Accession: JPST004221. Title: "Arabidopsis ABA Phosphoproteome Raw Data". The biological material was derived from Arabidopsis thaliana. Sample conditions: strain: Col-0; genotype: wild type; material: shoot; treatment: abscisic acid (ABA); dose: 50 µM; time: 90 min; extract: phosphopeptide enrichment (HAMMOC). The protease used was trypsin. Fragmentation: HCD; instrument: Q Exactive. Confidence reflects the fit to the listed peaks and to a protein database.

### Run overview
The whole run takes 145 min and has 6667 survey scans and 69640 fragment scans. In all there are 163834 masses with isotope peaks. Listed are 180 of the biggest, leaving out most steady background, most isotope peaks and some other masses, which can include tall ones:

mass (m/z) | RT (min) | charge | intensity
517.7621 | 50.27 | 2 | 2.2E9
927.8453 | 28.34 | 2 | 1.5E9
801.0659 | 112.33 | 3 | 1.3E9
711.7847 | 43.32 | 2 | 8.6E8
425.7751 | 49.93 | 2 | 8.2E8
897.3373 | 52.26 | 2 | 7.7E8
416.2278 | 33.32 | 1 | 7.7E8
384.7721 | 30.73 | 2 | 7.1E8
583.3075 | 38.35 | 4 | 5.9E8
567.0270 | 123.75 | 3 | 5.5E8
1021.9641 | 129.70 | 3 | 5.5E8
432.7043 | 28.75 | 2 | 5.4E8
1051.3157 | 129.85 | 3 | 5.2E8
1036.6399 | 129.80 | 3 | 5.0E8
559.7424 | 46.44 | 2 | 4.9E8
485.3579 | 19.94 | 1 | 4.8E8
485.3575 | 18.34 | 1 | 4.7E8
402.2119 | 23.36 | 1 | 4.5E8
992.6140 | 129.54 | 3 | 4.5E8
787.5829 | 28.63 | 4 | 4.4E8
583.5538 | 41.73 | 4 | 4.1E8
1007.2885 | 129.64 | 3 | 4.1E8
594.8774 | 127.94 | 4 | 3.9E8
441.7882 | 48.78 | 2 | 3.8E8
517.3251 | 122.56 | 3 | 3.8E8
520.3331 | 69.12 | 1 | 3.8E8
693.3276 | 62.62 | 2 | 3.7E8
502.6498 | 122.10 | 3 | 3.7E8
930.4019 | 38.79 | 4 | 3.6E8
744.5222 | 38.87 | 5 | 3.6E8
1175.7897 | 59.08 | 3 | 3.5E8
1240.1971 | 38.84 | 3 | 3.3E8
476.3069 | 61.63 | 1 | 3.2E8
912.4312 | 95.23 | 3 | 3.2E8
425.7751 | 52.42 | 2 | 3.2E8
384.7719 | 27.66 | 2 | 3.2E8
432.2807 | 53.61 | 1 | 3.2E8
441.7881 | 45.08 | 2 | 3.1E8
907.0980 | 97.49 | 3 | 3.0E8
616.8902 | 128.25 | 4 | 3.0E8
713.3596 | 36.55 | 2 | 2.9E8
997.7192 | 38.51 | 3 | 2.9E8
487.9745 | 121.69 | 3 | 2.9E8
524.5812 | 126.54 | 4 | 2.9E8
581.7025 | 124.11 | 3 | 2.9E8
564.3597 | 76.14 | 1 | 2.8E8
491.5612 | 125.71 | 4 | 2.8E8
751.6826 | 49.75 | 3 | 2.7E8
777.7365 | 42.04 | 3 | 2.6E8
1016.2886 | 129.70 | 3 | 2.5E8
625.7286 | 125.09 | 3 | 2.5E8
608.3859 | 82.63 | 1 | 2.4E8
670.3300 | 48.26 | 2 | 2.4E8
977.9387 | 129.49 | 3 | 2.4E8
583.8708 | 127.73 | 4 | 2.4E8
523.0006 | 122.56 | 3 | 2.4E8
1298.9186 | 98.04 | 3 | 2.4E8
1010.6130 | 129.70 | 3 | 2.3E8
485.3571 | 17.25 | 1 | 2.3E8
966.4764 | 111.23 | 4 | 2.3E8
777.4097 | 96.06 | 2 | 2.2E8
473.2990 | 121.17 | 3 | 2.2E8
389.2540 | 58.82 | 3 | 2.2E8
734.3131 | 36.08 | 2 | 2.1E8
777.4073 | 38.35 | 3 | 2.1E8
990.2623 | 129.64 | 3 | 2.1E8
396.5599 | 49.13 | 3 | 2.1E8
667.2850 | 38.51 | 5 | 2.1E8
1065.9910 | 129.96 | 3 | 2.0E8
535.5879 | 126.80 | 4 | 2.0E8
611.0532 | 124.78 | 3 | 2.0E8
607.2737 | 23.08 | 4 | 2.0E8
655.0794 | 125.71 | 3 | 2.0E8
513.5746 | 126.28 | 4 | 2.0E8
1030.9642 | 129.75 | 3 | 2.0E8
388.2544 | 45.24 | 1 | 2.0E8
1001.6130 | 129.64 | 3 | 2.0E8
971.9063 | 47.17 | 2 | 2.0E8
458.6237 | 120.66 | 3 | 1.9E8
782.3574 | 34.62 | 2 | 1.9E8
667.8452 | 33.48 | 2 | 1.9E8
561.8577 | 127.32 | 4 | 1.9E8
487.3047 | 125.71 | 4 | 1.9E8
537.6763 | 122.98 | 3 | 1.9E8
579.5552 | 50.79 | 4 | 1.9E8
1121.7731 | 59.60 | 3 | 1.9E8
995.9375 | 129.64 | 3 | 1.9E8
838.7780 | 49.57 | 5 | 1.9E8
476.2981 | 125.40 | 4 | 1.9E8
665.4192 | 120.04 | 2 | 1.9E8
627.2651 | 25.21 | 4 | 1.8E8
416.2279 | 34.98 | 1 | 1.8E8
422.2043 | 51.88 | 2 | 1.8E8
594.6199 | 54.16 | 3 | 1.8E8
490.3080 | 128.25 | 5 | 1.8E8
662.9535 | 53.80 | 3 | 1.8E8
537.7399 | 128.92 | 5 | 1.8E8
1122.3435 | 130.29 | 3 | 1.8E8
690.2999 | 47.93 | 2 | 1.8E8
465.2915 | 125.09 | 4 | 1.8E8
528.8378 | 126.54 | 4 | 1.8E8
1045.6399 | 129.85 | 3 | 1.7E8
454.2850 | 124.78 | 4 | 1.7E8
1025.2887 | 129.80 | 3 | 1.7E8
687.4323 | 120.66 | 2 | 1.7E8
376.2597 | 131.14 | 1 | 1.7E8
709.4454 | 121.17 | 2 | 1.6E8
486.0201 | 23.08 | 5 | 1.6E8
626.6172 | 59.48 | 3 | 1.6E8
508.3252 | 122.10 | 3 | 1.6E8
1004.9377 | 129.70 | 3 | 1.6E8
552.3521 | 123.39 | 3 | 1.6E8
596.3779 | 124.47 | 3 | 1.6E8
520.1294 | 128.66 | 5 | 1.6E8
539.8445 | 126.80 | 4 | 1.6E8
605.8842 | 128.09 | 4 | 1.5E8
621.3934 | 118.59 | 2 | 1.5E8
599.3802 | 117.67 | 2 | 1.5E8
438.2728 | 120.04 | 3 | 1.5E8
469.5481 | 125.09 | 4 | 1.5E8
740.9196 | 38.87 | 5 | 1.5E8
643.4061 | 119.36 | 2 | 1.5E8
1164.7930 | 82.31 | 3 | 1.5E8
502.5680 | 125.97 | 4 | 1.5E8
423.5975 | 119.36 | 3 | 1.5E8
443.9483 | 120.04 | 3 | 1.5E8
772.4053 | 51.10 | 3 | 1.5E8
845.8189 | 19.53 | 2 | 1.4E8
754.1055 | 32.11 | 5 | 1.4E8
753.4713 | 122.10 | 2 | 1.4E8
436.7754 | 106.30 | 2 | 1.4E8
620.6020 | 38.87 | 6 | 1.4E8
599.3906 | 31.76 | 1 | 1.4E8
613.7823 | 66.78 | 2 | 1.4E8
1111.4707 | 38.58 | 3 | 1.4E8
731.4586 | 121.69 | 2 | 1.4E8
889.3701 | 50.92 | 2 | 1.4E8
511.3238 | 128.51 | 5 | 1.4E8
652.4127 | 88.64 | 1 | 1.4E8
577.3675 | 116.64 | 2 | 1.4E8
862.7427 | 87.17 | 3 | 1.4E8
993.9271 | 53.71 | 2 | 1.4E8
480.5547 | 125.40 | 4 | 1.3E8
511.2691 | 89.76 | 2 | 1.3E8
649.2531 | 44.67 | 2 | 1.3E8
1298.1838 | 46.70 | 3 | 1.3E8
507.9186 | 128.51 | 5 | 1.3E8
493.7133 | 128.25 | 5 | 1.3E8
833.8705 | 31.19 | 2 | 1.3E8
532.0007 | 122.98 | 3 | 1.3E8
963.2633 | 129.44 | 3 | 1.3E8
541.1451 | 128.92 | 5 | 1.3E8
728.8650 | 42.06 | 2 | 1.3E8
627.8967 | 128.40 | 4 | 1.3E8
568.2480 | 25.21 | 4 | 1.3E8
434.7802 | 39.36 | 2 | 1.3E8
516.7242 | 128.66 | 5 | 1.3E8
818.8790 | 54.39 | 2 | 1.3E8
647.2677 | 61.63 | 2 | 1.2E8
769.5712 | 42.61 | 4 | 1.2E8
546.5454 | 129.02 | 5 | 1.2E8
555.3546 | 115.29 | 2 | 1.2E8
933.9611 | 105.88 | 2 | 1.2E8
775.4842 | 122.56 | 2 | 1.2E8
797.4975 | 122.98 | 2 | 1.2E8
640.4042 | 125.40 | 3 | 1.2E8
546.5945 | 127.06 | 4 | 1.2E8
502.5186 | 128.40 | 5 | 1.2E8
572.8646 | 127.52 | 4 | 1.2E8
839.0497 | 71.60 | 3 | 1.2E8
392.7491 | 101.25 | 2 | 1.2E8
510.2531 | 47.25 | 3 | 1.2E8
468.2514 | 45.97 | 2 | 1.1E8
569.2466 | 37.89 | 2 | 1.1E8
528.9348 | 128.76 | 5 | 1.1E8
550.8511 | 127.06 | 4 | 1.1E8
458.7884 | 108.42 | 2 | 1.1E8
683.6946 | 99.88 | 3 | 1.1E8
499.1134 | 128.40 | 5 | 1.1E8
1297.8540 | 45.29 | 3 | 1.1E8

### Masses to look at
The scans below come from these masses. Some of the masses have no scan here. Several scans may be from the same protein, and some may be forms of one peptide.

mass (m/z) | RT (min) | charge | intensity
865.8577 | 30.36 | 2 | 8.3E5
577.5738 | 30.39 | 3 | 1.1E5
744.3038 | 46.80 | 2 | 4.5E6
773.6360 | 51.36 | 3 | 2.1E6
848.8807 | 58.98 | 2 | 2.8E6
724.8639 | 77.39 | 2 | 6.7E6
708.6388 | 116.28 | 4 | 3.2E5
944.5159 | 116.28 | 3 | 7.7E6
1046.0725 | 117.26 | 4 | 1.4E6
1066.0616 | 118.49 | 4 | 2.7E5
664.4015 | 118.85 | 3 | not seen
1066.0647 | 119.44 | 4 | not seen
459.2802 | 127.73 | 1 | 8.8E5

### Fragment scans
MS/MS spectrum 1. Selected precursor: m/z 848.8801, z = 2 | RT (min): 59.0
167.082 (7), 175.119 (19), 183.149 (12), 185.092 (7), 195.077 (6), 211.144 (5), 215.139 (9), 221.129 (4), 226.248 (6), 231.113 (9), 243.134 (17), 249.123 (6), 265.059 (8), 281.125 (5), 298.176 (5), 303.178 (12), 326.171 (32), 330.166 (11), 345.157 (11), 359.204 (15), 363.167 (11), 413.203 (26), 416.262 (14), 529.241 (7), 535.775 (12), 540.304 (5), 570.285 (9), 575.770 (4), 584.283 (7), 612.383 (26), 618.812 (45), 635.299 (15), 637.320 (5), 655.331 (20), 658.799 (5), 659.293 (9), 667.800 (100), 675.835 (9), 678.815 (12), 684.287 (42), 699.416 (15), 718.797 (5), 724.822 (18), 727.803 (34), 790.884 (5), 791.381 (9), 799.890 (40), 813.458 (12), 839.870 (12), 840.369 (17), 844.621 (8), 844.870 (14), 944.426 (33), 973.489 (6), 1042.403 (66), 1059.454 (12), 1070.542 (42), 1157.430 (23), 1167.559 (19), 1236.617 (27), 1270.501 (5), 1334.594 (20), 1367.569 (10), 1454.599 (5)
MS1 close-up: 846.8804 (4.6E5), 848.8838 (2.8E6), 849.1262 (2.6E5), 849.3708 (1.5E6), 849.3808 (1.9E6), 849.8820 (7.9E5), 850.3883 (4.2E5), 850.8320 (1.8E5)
Assignments: 175.12 (y1 +R), 303.18 (y2 +Q), 416.26 (y3 +L), 612.38 (y5 +PV), 699.42 (y6 +S), 813.46 (y7 +N), 973.49 (y8 +C[Carbamidomethyl]), 1070.54 (y9 +P), 535.78 (y9^2), 1334.59 (y11 +PS[Phospho]), 667.80 (y11^2), 724.82 (y12^2 +N), 249.12 (b2 +FT), 363.17 (b3 +N), 570.29 (y10-H3PO4^2), 1236.62 (y11-H3PO4), 618.81 (y11-H3PO4^2), 658.80 (y11-H2O^2), 659.29 (y11-NH3^2), 675.84 (y12-H3PO4^2), 231.11 (b2-H2O), 345.16 (b3-H2O), 529.24 (b5-H3PO4), 221.13 (a2), 799.89 (precursor-H3PO4^2), 839.87 (precursor-H2O^2), 840.37 (precursor-NH3^2), 167.08 (internal SP-H2O), 185.09 (internal SP), 265.06 (internal PS[Phospho])
Possible identities:
#1 FTNPS[Phospho]PC[Carbamidomethyl]NSPVLQR, probability 0.99
Source protein: Probable ubiquitin-like-specific protease 2B (ULP2B, Q8L7S0)

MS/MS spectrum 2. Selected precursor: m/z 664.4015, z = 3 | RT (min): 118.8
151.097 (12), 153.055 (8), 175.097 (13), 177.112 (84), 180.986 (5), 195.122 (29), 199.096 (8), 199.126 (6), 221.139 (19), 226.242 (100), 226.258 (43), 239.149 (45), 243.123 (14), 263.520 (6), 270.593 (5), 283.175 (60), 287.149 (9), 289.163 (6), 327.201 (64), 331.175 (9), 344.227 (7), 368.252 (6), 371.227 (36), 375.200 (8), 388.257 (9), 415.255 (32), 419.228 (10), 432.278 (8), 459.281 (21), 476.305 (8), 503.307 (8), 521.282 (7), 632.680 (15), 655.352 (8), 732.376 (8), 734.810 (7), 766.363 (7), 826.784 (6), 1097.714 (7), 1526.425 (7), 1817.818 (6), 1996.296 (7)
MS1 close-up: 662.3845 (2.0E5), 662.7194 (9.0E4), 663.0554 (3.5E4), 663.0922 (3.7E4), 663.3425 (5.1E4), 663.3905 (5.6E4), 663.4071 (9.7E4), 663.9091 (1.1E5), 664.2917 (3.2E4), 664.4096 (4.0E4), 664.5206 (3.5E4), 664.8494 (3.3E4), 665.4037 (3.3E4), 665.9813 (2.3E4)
Assignments: nothing assigned
Possible identities: none found

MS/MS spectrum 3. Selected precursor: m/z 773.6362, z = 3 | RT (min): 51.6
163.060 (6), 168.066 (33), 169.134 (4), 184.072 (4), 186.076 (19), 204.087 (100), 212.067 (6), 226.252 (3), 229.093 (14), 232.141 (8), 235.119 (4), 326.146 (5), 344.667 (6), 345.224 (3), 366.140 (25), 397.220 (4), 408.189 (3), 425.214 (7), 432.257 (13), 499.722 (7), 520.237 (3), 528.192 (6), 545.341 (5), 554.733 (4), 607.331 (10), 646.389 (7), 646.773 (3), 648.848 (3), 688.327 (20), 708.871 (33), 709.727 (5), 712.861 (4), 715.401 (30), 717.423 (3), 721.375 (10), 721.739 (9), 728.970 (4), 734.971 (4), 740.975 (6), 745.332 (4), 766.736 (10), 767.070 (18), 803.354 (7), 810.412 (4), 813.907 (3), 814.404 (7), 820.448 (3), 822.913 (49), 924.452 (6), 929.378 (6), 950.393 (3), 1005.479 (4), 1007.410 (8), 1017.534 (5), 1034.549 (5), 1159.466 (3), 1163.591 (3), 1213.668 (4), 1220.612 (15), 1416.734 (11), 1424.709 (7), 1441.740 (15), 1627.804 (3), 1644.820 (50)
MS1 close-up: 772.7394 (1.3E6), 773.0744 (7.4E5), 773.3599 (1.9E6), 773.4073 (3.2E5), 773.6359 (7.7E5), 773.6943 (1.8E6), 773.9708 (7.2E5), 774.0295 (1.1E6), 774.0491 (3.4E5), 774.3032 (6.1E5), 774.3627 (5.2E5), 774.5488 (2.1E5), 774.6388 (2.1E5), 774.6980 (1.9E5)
Assignments: 520.24 (y4), 688.33 (y6 +PA), 344.67 (y6^2), 803.35 (y7 +D), 950.39 (y8 +M[Oxidation]), 1007.41 (y9 +G), 554.73 (y10^2 +T), 646.77 (y12^2 +PS), 235.12 (b2 +HP), 745.33 (b6), 929.38 (b8-H3PO4), 740.98 (precursor-H3PO4^3)
Possible identities:
#1 HPEYFADS[Phospho]PSTGM[Oxidation]DPATRDE, probability 0.90
Source protein: Transcription initiation factor TFIID subunit 10 (TAF10, O04173)

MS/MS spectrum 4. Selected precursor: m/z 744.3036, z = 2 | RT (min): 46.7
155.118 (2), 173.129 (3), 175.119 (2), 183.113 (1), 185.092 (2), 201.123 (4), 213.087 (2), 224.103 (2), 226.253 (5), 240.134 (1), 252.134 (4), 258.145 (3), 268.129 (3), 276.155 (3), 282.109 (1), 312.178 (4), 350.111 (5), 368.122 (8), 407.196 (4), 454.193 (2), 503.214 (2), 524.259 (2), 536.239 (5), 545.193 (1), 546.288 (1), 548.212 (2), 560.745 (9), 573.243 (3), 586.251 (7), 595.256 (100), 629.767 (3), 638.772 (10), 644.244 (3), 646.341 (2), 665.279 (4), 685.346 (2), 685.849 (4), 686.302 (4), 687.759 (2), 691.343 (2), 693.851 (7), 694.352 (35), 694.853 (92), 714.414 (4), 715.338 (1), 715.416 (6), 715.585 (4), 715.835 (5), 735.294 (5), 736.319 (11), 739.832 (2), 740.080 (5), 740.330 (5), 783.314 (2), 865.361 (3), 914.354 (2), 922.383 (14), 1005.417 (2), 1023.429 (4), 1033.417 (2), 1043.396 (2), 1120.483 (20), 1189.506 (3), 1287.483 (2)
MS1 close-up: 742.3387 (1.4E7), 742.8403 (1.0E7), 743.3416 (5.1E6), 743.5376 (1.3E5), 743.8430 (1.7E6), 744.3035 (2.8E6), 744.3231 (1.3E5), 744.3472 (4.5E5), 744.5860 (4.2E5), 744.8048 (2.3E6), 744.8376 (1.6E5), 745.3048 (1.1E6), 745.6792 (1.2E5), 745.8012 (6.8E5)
Assignments: 276.16 (y2 +EK), 407.20 (y3 +M), 536.24 (y4 +E), 665.28 (y5 +E), 736.32 (y6 +A), 865.36 (y7 +E), 922.38 (y8 +G), 1023.43 (y9 +T), 1120.48 (y10 +P), 560.75 (y10^2), 1287.48 (y11 +S[Phospho]), 644.24 (y11^2), 687.76 (y12^2 +S), 201.12 (b2 +LS), 368.12 (b3 +S[Phospho]), 258.15 (y2-H2O), 1005.42 (y9-H2O), 503.21 (y9-H2O^2), 1189.51 (y11-H3PO4), 595.26 (y11-H3PO4^2), 638.77 (y12-H3PO4^2), 183.11 (b2-H2O), 350.11 (b3-H2O), 548.21 (b5-H2O), 173.13 (a2), 735.29 (precursor-H2O^2)
Possible identities:
#1 LSS[Phospho]PTGEAEEMEK, probability 0.99
Source protein: Probable ubiquitin-like-specific protease 2B (ULP2B, Q8L7S0)

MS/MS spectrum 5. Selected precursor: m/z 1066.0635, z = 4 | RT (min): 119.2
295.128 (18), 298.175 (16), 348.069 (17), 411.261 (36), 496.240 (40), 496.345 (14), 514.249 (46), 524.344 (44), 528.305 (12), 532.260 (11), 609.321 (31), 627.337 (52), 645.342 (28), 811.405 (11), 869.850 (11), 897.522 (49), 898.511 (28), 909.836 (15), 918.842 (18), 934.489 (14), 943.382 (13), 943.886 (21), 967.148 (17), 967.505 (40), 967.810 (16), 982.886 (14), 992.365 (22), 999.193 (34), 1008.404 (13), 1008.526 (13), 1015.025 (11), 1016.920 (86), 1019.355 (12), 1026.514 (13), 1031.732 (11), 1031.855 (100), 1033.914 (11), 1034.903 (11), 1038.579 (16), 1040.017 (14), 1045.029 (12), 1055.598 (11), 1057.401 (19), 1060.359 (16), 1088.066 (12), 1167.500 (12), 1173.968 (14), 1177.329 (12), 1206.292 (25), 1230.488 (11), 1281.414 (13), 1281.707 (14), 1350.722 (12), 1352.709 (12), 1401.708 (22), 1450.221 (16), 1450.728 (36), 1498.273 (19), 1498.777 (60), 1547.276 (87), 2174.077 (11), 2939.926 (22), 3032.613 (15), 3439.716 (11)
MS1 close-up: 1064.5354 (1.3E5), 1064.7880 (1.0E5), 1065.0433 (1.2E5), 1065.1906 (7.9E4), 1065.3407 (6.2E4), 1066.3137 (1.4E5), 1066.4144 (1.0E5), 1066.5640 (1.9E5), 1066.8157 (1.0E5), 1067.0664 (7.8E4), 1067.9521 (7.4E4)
Assignments: 897.52 (y8), 1281.71 (y12), 1401.71 (y26^2), 1450.22 (y27^2 +P), 967.15 (y27^3), 1498.78 (y28^2 +P), 1547.28 (y29^2 +P), 1031.86 (y29^3), 1173.97 (y33^3), 1206.29 (y34^3 +P), 532.26 (b5), 645.34 (b6 +I), 1055.60 (b10), 1350.72 (y13-H3PO4), 1038.58 (y20-H3PO4^2), 1352.71 (y26-H3PO4^2), 1498.27 (y29-H3PO4^2), 514.25 (b5-H2O), 627.34 (b6-H2O), 811.41 (b8-H2O), 298.18 (internal IPS), 411.26 (internal IPSI), 524.34 (internal PSIIL), 1450.73 (y27^2 iso1)
Possible identities:
#1 SIETTIPSIILPPPPPGPLS[Phospho]PVTTAQKS[Phospho]PSSLPPSLSLQR, probability 0.75
#2 SIETTIPSIILPPPPPGPLS[Phospho]PVTTAQKSPSS[Phospho]LPPSLSLQR, probability 0.05
#3 other, probability 0.20
Source protein: hypothetical protein (At3g58600, A0A384KZ18), if the peptide is right

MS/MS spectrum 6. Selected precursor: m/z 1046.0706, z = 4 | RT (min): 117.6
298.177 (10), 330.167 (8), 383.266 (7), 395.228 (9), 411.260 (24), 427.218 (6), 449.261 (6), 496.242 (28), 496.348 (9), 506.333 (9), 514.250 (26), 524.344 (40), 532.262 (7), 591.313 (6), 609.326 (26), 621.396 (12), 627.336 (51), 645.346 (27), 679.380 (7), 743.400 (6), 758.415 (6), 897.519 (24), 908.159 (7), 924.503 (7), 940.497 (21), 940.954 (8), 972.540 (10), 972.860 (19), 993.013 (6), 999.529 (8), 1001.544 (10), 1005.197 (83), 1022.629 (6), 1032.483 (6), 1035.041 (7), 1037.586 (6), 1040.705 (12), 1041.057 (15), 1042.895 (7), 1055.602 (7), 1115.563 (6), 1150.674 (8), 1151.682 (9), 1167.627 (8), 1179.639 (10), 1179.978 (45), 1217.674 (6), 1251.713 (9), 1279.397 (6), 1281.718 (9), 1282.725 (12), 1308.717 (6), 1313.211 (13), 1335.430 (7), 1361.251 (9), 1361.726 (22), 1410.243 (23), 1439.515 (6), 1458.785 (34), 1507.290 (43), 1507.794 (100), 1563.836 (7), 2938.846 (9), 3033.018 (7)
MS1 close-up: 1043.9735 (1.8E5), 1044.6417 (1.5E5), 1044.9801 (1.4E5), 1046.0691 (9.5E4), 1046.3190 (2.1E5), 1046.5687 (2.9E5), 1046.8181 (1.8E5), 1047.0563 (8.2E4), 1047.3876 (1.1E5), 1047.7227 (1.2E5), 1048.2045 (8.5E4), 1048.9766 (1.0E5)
Assignments: 897.52 (y8), 449.26 (y8^2), 1281.72 (y12), 1361.73 (y26^2), 908.16 (y26^3), 1410.24 (y27^2 +P), 940.50 (y27^3), 1458.79 (y28^2 +P), 972.86 (y28^3), 1507.29 (y29^2 +P), 1005.20 (y29^3), 1563.84 (y30^2 +L), 1042.90 (y30^3), 1179.64 (y34^3), 330.17 (b3 +SIE), 532.26 (b5 +TT), 645.35 (b6 +I), 1055.60 (b10), 1167.63 (y11-NH3), 1361.25 (y27-H3PO4^2), 514.25 (b5-H2O), 627.34 (b6-H2O), 924.50 (b9-H2O), 1037.59 (b10-H2O), 1150.67 (b11-H2O), 298.18 (internal IPS), 395.23 (internal SLPP), 411.26 (internal IPSI), 524.34 (internal PSIIL), 621.40 (internal PSIILP), 1151.68 (b11-H2O iso1), 1282.73 (y12 iso1), 1507.79 (y29^2 iso1)
Possible identities:
#1 SIETTIPSIILPPPPPGPLS[Phospho]PVTTAQKSPSSLPPSLSLQR, probability 0.50
#2 SIETTIPSIILPPPPPGPLSPVTTAQKS[Phospho]PSSLPPSLSLQR, probability 0.30
#3 other, probability 0.20
Source protein: hypothetical protein (At3g58600, A0A384KZ18), if the peptide is right

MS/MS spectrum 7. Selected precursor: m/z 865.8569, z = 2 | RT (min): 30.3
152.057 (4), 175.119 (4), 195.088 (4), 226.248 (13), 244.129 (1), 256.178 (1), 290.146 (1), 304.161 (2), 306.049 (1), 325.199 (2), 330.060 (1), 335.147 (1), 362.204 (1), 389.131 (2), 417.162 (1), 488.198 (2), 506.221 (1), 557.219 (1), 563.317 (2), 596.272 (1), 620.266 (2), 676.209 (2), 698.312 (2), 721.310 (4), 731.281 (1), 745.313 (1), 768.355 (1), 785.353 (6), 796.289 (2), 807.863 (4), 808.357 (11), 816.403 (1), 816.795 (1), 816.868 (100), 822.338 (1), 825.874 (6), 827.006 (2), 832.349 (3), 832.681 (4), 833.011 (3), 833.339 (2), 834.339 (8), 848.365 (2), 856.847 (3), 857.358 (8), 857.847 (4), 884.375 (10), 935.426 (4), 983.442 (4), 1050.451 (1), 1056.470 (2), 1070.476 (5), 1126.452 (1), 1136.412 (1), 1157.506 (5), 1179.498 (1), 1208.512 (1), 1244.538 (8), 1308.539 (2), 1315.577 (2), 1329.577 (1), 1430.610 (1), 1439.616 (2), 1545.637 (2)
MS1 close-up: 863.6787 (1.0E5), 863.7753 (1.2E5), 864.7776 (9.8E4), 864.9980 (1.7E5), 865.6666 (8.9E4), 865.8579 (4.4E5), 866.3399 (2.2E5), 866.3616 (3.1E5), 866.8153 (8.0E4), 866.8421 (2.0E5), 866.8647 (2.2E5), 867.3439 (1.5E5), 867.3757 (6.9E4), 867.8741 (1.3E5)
Assignments: 175.12 (y1 +R), 304.16 (y2 +E), 822.34 (y6), 935.43 (y7 +I), 1050.45 (y8 +D), 1179.50 (y9 +E), 1308.54 (y10 +E), 256.18 (b2 +RV), 796.29 (b6), 325.20 (b3-H3PO4), 698.31 (b6-H3PO4), 1329.58 (b11-H3PO4), 816.87 (precursor-H3PO4^2), 856.85 (precursor-H2O^2)
Possible identities:
#1 RVS[Phospho]EEDIQTC[Carbamidomethyl]EER, probability 0.99
Source protein: Eukaryotic translation initiation factor 2 subunit alpha homolog (At2g40290, Q9SIZ2)

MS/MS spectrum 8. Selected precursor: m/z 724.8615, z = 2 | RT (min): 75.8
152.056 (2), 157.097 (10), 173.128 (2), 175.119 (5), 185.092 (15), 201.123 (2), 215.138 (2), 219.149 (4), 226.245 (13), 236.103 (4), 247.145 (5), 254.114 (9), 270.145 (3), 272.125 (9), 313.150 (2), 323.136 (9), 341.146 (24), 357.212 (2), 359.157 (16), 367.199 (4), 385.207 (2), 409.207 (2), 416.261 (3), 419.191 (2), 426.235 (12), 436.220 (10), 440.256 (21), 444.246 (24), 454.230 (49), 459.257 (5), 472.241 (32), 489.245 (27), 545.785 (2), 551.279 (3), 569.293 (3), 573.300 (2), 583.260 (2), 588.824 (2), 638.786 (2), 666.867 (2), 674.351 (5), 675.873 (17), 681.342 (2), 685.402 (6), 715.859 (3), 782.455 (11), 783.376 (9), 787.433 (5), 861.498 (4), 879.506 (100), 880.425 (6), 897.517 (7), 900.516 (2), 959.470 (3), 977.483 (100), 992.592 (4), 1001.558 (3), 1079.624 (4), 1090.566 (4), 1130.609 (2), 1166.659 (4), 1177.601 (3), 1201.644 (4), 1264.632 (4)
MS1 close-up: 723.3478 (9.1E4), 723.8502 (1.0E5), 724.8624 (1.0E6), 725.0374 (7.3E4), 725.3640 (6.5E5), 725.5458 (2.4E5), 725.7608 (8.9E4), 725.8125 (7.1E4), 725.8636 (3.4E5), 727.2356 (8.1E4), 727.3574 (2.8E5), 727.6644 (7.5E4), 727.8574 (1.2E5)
Assignments: 175.12 (y1 +R), 416.26 (y3 +LQ), 583.26 (y4 +S[Phospho]), 783.38 (y6 +SL), 880.43 (y7 +P), 977.48 (y8 +P), 489.25 (y8^2), 1090.57 (y9 +L), 545.79 (y9^2), 1177.60 (y10 +S), 1264.63 (y11 +S), 681.34 (y12^2 +P), 185.09 (b2 +SP), 272.13 (b3 +S), 359.16 (b4 +S), 472.24 (b5 +L), 569.29 (b6 +P), 685.40 (y6-H3PO4), 782.46 (y7-H3PO4), 879.51 (y8-H3PO4), 959.47 (y8-H2O), 440.26 (y8-H3PO4^2), 992.59 (y9-H3PO4), 1079.62 (y10-H3PO4), 1166.66 (y11-H3PO4), 254.11 (b3-H2O), 341.15 (b4-H2O), 454.23 (b5-H2O), 551.28 (b6-H2O), 157.10 (a2), 444.25 (a5), 675.87 (precursor-H3PO4^2), 715.86 (precursor-H2O^2), 173.13 (internal SL-CO), 201.12 (internal SL), 385.21 (internal PSSL)
Possible identities:
#1 SPSSLPPSLS[Phospho]LQR, probability 0.95
Source protein: hypothetical protein (At3g58600, A0A384KZ18)

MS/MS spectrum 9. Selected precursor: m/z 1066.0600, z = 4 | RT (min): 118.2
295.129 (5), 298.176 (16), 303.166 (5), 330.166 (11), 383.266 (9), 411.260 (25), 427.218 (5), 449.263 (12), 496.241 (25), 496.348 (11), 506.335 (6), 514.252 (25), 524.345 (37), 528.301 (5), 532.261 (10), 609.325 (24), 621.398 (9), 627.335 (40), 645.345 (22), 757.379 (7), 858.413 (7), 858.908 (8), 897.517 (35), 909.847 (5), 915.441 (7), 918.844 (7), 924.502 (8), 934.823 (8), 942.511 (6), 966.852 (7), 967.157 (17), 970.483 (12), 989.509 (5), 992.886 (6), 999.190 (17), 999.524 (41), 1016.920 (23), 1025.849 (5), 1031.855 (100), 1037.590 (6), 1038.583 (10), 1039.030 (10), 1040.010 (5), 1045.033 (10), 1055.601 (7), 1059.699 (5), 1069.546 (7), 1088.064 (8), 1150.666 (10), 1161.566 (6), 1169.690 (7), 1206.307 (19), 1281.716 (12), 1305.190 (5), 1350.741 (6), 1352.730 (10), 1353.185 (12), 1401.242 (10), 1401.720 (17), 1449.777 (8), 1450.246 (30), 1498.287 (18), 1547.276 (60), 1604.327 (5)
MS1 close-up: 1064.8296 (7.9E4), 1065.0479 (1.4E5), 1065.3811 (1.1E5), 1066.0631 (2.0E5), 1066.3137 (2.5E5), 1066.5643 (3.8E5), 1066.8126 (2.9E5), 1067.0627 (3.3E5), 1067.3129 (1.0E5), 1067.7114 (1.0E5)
Assignments: 897.52 (y8), 449.26 (y8^2), 1281.72 (y12), 989.51 (y18^2), 1039.03 (y19^2 +V), 1353.19 (y25^2), 1401.72 (y26^2 +P), 1450.25 (y27^2 +P), 967.16 (y27^3), 1547.28 (y29^2 +PP), 1031.86 (y29^3), 1069.55 (y30^3 +L), 1206.31 (y34^3), 330.17 (b3 +SIE), 532.26 (b5 +TT), 645.35 (b6 +I), 942.51 (b9 +PSI), 1055.60 (b10 +I), 1350.74 (y13-H3PO4), 1038.58 (y20-H3PO4^2), 1352.73 (y26-H3PO4^2), 1401.24 (y27-H3PO4^2), 1449.78 (y28-H3PO4^2), 1498.29 (y29-H3PO4^2), 514.25 (b5-H2O), 627.34 (b6-H2O), 924.50 (b9-H2O), 1037.59 (b10-H2O), 1150.67 (b11-H2O), 298.18 (internal IPS), 411.26 (internal IPSI), 524.35 (internal PSIIL), 621.40 (internal PSIILP)
Possible identities:
#1 SIETTIPSIILPPPPPGPLS[Phospho]PVTTAQKS[Phospho]PSSLPPSLSLQR, probability 0.70
#2 SIETTIPSIILPPPPPGPLS[Phospho]PVTTAQKSPSS[Phospho]LPPSLSLQR, probability 0.10
#3 other, probability 0.20
Source protein: hypothetical protein (At3g58600, A0A384KZ18), if the peptide is right

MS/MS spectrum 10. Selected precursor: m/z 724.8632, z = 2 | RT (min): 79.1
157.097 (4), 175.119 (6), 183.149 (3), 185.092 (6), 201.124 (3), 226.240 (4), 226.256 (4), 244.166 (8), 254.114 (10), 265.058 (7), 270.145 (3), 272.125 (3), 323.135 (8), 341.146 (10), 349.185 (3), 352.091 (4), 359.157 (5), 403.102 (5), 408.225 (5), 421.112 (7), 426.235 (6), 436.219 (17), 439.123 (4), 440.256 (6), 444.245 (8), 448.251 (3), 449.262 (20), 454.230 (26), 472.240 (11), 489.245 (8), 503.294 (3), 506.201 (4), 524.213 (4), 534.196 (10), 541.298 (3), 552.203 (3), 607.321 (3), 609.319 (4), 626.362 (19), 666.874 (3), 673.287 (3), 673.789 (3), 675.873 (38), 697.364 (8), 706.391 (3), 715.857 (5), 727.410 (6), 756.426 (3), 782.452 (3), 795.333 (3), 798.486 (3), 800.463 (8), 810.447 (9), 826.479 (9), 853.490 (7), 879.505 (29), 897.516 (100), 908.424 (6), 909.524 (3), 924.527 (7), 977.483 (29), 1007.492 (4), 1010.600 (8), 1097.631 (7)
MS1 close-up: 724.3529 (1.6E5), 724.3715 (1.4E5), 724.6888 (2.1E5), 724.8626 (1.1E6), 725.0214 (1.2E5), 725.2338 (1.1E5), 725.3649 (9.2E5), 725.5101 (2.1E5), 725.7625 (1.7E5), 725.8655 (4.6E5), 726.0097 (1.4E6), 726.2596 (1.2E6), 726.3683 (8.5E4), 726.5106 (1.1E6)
Assignments: 175.12 (y1 +R), 503.29 (y4 +SLQ), 800.46 (y7 +PSL), 897.52 (y8 +P), 449.26 (y8^2), 1010.60 (y9 +L), 1097.63 (y10 +S), 265.06 (b2 +S[Phospho]P), 352.09 (b3 +S), 439.12 (b4 +S), 552.20 (b5 +L), 782.45 (y7-H2O), 879.51 (y8-H2O), 440.26 (y8-H2O^2), 254.11 (b3-H3PO4), 341.15 (b4-H3PO4), 421.11 (b4-H2O), 454.23 (b5-H3PO4), 534.20 (b5-H2O), 524.21 (a5), 675.87 (precursor-H3PO4^2), 715.86 (precursor-H2O^2), 157.10 (internal PS-CO), 185.09 (internal PS), 201.12 (internal SL), 272.13 (internal PSS)
Possible identities:
#1 S[Phospho]PSSLPPSLSLQR, probability 0.70
#2 SPS[Phospho]SLPPSLSLQR, probability 0.30
Source protein: hypothetical protein (At3g58600, A0A384KZ18)

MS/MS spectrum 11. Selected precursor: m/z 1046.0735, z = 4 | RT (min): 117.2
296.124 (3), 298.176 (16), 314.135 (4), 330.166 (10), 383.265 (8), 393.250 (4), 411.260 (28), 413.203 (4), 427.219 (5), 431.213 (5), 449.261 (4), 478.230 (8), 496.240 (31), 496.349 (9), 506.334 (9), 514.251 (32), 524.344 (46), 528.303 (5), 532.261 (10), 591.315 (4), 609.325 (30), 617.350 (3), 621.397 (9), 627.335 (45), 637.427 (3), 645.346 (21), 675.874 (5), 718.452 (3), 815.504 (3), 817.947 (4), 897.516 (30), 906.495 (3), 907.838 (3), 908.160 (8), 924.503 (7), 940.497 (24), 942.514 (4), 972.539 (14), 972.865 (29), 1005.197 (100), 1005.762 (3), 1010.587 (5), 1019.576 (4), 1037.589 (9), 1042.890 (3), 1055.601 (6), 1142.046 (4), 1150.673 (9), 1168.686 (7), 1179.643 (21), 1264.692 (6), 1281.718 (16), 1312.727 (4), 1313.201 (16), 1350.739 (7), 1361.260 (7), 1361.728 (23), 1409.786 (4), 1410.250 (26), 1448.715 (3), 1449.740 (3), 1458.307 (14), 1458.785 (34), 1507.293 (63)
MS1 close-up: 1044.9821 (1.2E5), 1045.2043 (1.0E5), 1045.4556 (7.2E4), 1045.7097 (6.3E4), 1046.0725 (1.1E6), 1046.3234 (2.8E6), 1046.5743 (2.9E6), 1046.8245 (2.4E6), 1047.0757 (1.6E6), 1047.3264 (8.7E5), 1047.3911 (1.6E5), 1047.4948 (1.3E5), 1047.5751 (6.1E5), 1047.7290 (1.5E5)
Assignments: 897.52 (y8), 449.26 (y8^2), 1281.72 (y12), 1448.72 (y13 +S[Phospho]), 1410.25 (y27^2), 940.50 (y27^3), 1507.29 (y29^2 +PP), 1005.20 (y29^3), 1042.89 (y30^3 +L), 1179.64 (y34^3), 330.17 (b3 +SIE), 431.21 (b4 +T), 532.26 (b5 +T), 645.35 (b6 +I), 942.51 (b9 +PSI), 1055.60 (b10 +I), 1168.69 (b11 +L), 1264.69 (y12-NH3), 1350.74 (y13-H3PO4), 675.87 (y13-H3PO4^2), 1312.73 (y26-H3PO4^2), 1361.26 (y27-H3PO4^2), 1409.79 (y28-H3PO4^2), 1458.31 (y29-H3PO4^2), 413.20 (b4-H2O), 514.25 (b5-H2O), 627.34 (b6-H2O), 924.50 (b9-H2O), 1037.59 (b10-H2O), 1150.67 (b11-H2O), 617.35 (a6), 298.18 (internal IPS), 411.26 (internal IPSI), 524.34 (internal PSIIL), 621.40 (internal PSIILP)
Possible identities:
#1 SIETTIPSIILPPPPPGPLSPVTTAQKS[Phospho]PSSLPPSLSLQR, probability 0.85
#2 other, probability 0.15
Source protein: hypothetical protein (At3g58600, A0A384KZ18)

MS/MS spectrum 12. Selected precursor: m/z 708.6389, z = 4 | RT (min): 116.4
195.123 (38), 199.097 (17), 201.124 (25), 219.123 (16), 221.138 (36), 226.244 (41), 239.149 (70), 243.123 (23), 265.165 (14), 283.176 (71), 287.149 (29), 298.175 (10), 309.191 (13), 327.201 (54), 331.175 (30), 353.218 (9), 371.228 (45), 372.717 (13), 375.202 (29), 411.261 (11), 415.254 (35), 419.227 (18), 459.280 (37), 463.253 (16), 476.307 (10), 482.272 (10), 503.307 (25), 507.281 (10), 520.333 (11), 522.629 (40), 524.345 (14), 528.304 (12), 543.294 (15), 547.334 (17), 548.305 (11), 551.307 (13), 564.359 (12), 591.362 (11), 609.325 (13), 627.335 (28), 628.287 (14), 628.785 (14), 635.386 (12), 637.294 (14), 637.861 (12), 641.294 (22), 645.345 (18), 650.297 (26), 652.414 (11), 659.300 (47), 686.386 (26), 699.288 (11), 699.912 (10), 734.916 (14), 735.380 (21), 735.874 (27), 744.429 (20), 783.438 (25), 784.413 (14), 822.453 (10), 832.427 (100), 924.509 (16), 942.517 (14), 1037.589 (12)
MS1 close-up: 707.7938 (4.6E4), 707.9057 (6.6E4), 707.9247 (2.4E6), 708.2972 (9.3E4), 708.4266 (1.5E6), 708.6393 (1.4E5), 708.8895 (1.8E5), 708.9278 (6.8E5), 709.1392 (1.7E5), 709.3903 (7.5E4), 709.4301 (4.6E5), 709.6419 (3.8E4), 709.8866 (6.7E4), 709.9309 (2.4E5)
Relative to scan 11, this peptide measures about 1349.74 Da lighter. Shared peaks include scan 11's b6 and b9. Shifted by that mass, divided by the ion's charge: scan 11's y27^2 to 735.38 (y14^2 here), y29^2 to 832.43 (y16^2 here).
Assignments: 548.31 (y5), 744.43 (y7 +PV), 372.72 (y7^2), 735.38 (y14^2), 832.43 (y16^2 +PP), 201.12 (b2 +SI), 645.35 (b6), 942.52 (b9 +PSI), 637.86 (y13-H3PO4^2), 686.39 (y14-H3PO4^2), 734.92 (y15-H3PO4^2), 783.44 (y16-H3PO4^2), 627.34 (b6-H2O), 924.51 (b9-H2O), 1037.59 (b10-H2O), 298.18 (internal IPS), 411.26 (internal IPSI), 524.35 (internal PSIIL), 543.29 (internal PPPPPG)
Possible identities:
#1 SIETTIPSIILPPPPPGPLS[Phospho]PVTTAQK, probability 0.90
Source protein: hypothetical protein (At3g58600, A0A384KZ18)

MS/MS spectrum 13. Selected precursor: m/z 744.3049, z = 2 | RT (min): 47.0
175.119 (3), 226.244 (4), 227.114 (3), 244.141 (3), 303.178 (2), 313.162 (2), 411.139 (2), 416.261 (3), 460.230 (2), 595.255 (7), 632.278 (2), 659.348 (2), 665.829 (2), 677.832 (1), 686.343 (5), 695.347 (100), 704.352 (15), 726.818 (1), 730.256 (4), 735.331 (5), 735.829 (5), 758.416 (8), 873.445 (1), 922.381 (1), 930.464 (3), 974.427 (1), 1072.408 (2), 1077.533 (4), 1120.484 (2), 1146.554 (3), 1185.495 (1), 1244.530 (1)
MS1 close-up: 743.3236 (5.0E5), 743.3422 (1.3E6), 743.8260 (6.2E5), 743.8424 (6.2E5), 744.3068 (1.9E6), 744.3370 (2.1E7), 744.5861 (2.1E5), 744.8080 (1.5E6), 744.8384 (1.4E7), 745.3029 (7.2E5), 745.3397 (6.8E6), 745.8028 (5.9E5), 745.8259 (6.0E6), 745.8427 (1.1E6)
Assignments: 922.38 (y8), 1120.48 (y10 +PT), 595.26 (y11-H3PO4^2)
Possible identities:
#1 LSS[Phospho]PTGEAEEMEK, probability 0.90
Source protein: Probable ubiquitin-like-specific protease 2B (ULP2B, Q8L7S0)

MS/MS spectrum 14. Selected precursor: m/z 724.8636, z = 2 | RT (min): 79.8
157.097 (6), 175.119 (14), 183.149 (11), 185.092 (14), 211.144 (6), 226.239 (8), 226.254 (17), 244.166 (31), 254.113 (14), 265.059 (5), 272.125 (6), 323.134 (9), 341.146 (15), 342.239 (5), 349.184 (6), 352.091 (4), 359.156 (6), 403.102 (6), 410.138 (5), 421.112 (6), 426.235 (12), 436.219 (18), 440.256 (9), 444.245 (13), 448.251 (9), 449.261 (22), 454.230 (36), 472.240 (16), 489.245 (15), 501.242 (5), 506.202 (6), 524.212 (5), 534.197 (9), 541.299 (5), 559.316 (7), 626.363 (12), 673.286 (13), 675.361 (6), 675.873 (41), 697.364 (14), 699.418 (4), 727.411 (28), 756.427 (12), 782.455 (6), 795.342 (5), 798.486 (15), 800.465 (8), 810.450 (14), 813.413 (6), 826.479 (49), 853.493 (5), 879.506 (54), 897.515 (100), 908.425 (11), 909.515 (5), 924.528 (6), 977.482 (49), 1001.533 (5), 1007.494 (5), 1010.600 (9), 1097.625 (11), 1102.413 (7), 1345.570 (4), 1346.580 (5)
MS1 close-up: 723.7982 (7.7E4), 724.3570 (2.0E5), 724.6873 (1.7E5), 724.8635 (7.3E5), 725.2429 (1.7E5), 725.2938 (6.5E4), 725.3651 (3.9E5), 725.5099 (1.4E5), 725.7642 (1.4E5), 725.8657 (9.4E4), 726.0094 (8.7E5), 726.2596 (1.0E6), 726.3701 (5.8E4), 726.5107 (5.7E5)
Assignments: 175.12 (y1 +R), 800.47 (y7), 897.52 (y8 +P), 449.26 (y8^2), 1010.60 (y9 +L), 1097.63 (y10 +S), 265.06 (b2 +S[Phospho]P), 352.09 (b3 +S), 782.46 (y7-H2O), 879.51 (y8-H2O), 440.26 (y8-H2O^2), 254.11 (b3-H3PO4), 341.15 (b4-H3PO4), 421.11 (b4-H2O), 454.23 (b5-H3PO4), 534.20 (b5-H2O), 675.87 (precursor-H3PO4^2), 157.10 (internal PS-CO), 183.15 (internal LP-CO), 185.09 (internal PS), 211.14 (internal LP), 272.13 (internal PSS)
Possible identities:
#1 S[Phospho]PSSLPPSLSLQR, probability 0.35
#2 SPS[Phospho]SLPPSLSLQR, probability 0.30
#3 SPSSLPPSLS[Phospho]LQR, probability 0.20
#4 SPSSLPPS[Phospho]LSLQR, probability 0.15
Source protein: hypothetical protein (At3g58600, A0A384KZ18)

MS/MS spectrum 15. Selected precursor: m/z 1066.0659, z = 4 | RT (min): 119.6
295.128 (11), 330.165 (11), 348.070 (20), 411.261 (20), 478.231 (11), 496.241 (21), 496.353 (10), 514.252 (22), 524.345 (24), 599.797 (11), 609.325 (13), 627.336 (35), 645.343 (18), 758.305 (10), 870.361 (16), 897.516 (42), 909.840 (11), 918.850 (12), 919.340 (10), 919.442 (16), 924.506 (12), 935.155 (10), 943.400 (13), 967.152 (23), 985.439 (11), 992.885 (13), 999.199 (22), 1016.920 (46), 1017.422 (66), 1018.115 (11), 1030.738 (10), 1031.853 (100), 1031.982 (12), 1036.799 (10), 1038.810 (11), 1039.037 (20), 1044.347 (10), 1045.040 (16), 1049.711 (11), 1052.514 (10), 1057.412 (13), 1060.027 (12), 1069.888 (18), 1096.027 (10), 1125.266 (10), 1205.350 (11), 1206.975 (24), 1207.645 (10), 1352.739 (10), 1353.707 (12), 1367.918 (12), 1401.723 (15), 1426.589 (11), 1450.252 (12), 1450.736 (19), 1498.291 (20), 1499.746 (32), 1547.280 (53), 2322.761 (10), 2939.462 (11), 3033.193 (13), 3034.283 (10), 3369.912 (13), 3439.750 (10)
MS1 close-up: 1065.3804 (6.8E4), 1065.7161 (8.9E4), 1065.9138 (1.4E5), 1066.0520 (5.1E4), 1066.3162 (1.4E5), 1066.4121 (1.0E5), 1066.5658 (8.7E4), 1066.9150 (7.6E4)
Assignments: 897.52 (y8), 1039.04 (y19^2), 967.15 (y27^3), 1547.28 (y29^2 +PP), 1031.85 (y29^3), 330.17 (b3 +SIE), 645.34 (b6 +TTI), 1498.29 (y29-H3PO4^2), 514.25 (b5-H2O), 627.34 (b6-H2O), 924.51 (b9-H2O), 411.26 (internal IPSI), 524.35 (internal PSIIL)
Possible identities:
#1 SIETTIPSIILPPPPPGPLS[Phospho]PVTTAQKSPSS[Phospho]LPPSLSLQR, probability 0.25
#2 SIETTIPSIILPPPPPGPLS[Phospho]PVTTAQKS[Phospho]PSSLPPSLSLQR, probability 0.20
#3 SIETTIPSIILPPPPPGPLS[Phospho]PVTTAQKSPS[Phospho]SLPPSLSLQR, probability 0.10
#4 other, probability 0.45
Source protein: hypothetical protein (At3g58600, A0A384KZ18), if the peptide is right

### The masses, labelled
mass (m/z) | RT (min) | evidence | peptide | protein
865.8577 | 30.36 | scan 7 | RVS[Phospho]EEDIQTC[Carbamidomethyl]EER | At2g40290
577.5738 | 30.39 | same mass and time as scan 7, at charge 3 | RVS[Phospho]EEDIQTC[Carbamidomethyl]EER | At2g40290
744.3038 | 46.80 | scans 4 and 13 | LSS[Phospho]PTGEAEEMEK | ULP2B
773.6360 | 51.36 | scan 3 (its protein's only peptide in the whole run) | HPEYFADS[Phospho]PSTGM[Oxidation]DPATRDE | TAF10 (rests on one peptide)
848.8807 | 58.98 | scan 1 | FTNPS[Phospho]PC[Carbamidomethyl]NSPVLQR | ULP2B
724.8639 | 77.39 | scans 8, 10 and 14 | SPSSLPPSLS[Phospho]LQR | hypothetical protein (A0A384KZ18)
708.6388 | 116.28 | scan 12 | SIETTIPSIILPPPPPGPLS[Phospho]PVTTAQK | hypothetical protein (A0A384KZ18)
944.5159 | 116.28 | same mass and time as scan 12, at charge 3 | SIETTIPSIILPPPPPGPLS[Phospho]PVTTAQK | hypothetical protein (A0A384KZ18)
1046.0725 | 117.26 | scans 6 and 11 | SIETTIPSIILPPPPPGPLSPVTTAQKS[Phospho]PSSLPPSLSLQR | hypothetical protein (A0A384KZ18)
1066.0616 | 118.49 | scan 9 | SIETTIPSIILPPPPPGPLS[Phospho]PVTTAQKS[Phospho]PSSLPPSLSLQR (uncertain) | hypothetical protein (A0A384KZ18), if the peptide is right
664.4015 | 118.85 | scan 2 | no label | -
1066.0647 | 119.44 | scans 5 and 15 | SIETTIPSIILPPPPPGPLS[Phospho]PVTTAQKS[Phospho]PSSLPPSLSLQR (uncertain) | hypothetical protein (A0A384KZ18), if the peptide is right
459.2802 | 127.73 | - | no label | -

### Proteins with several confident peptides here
- Scans 1, 4 and 13: 2 peptides of Probable ubiquitin-like-specific protease 2B (ULP2B, Q8L7S0). These scans cover residues 28-41 and 919-931 of its 931 residues.
- Scans 8, 10, 11, 12 and 14: 3 peptides of hypothetical protein (At3g58600, A0A384KZ18). These scans cover residues 219-258 of its 302 residues. Scans 5, 6, 9 and 15 may belong here too.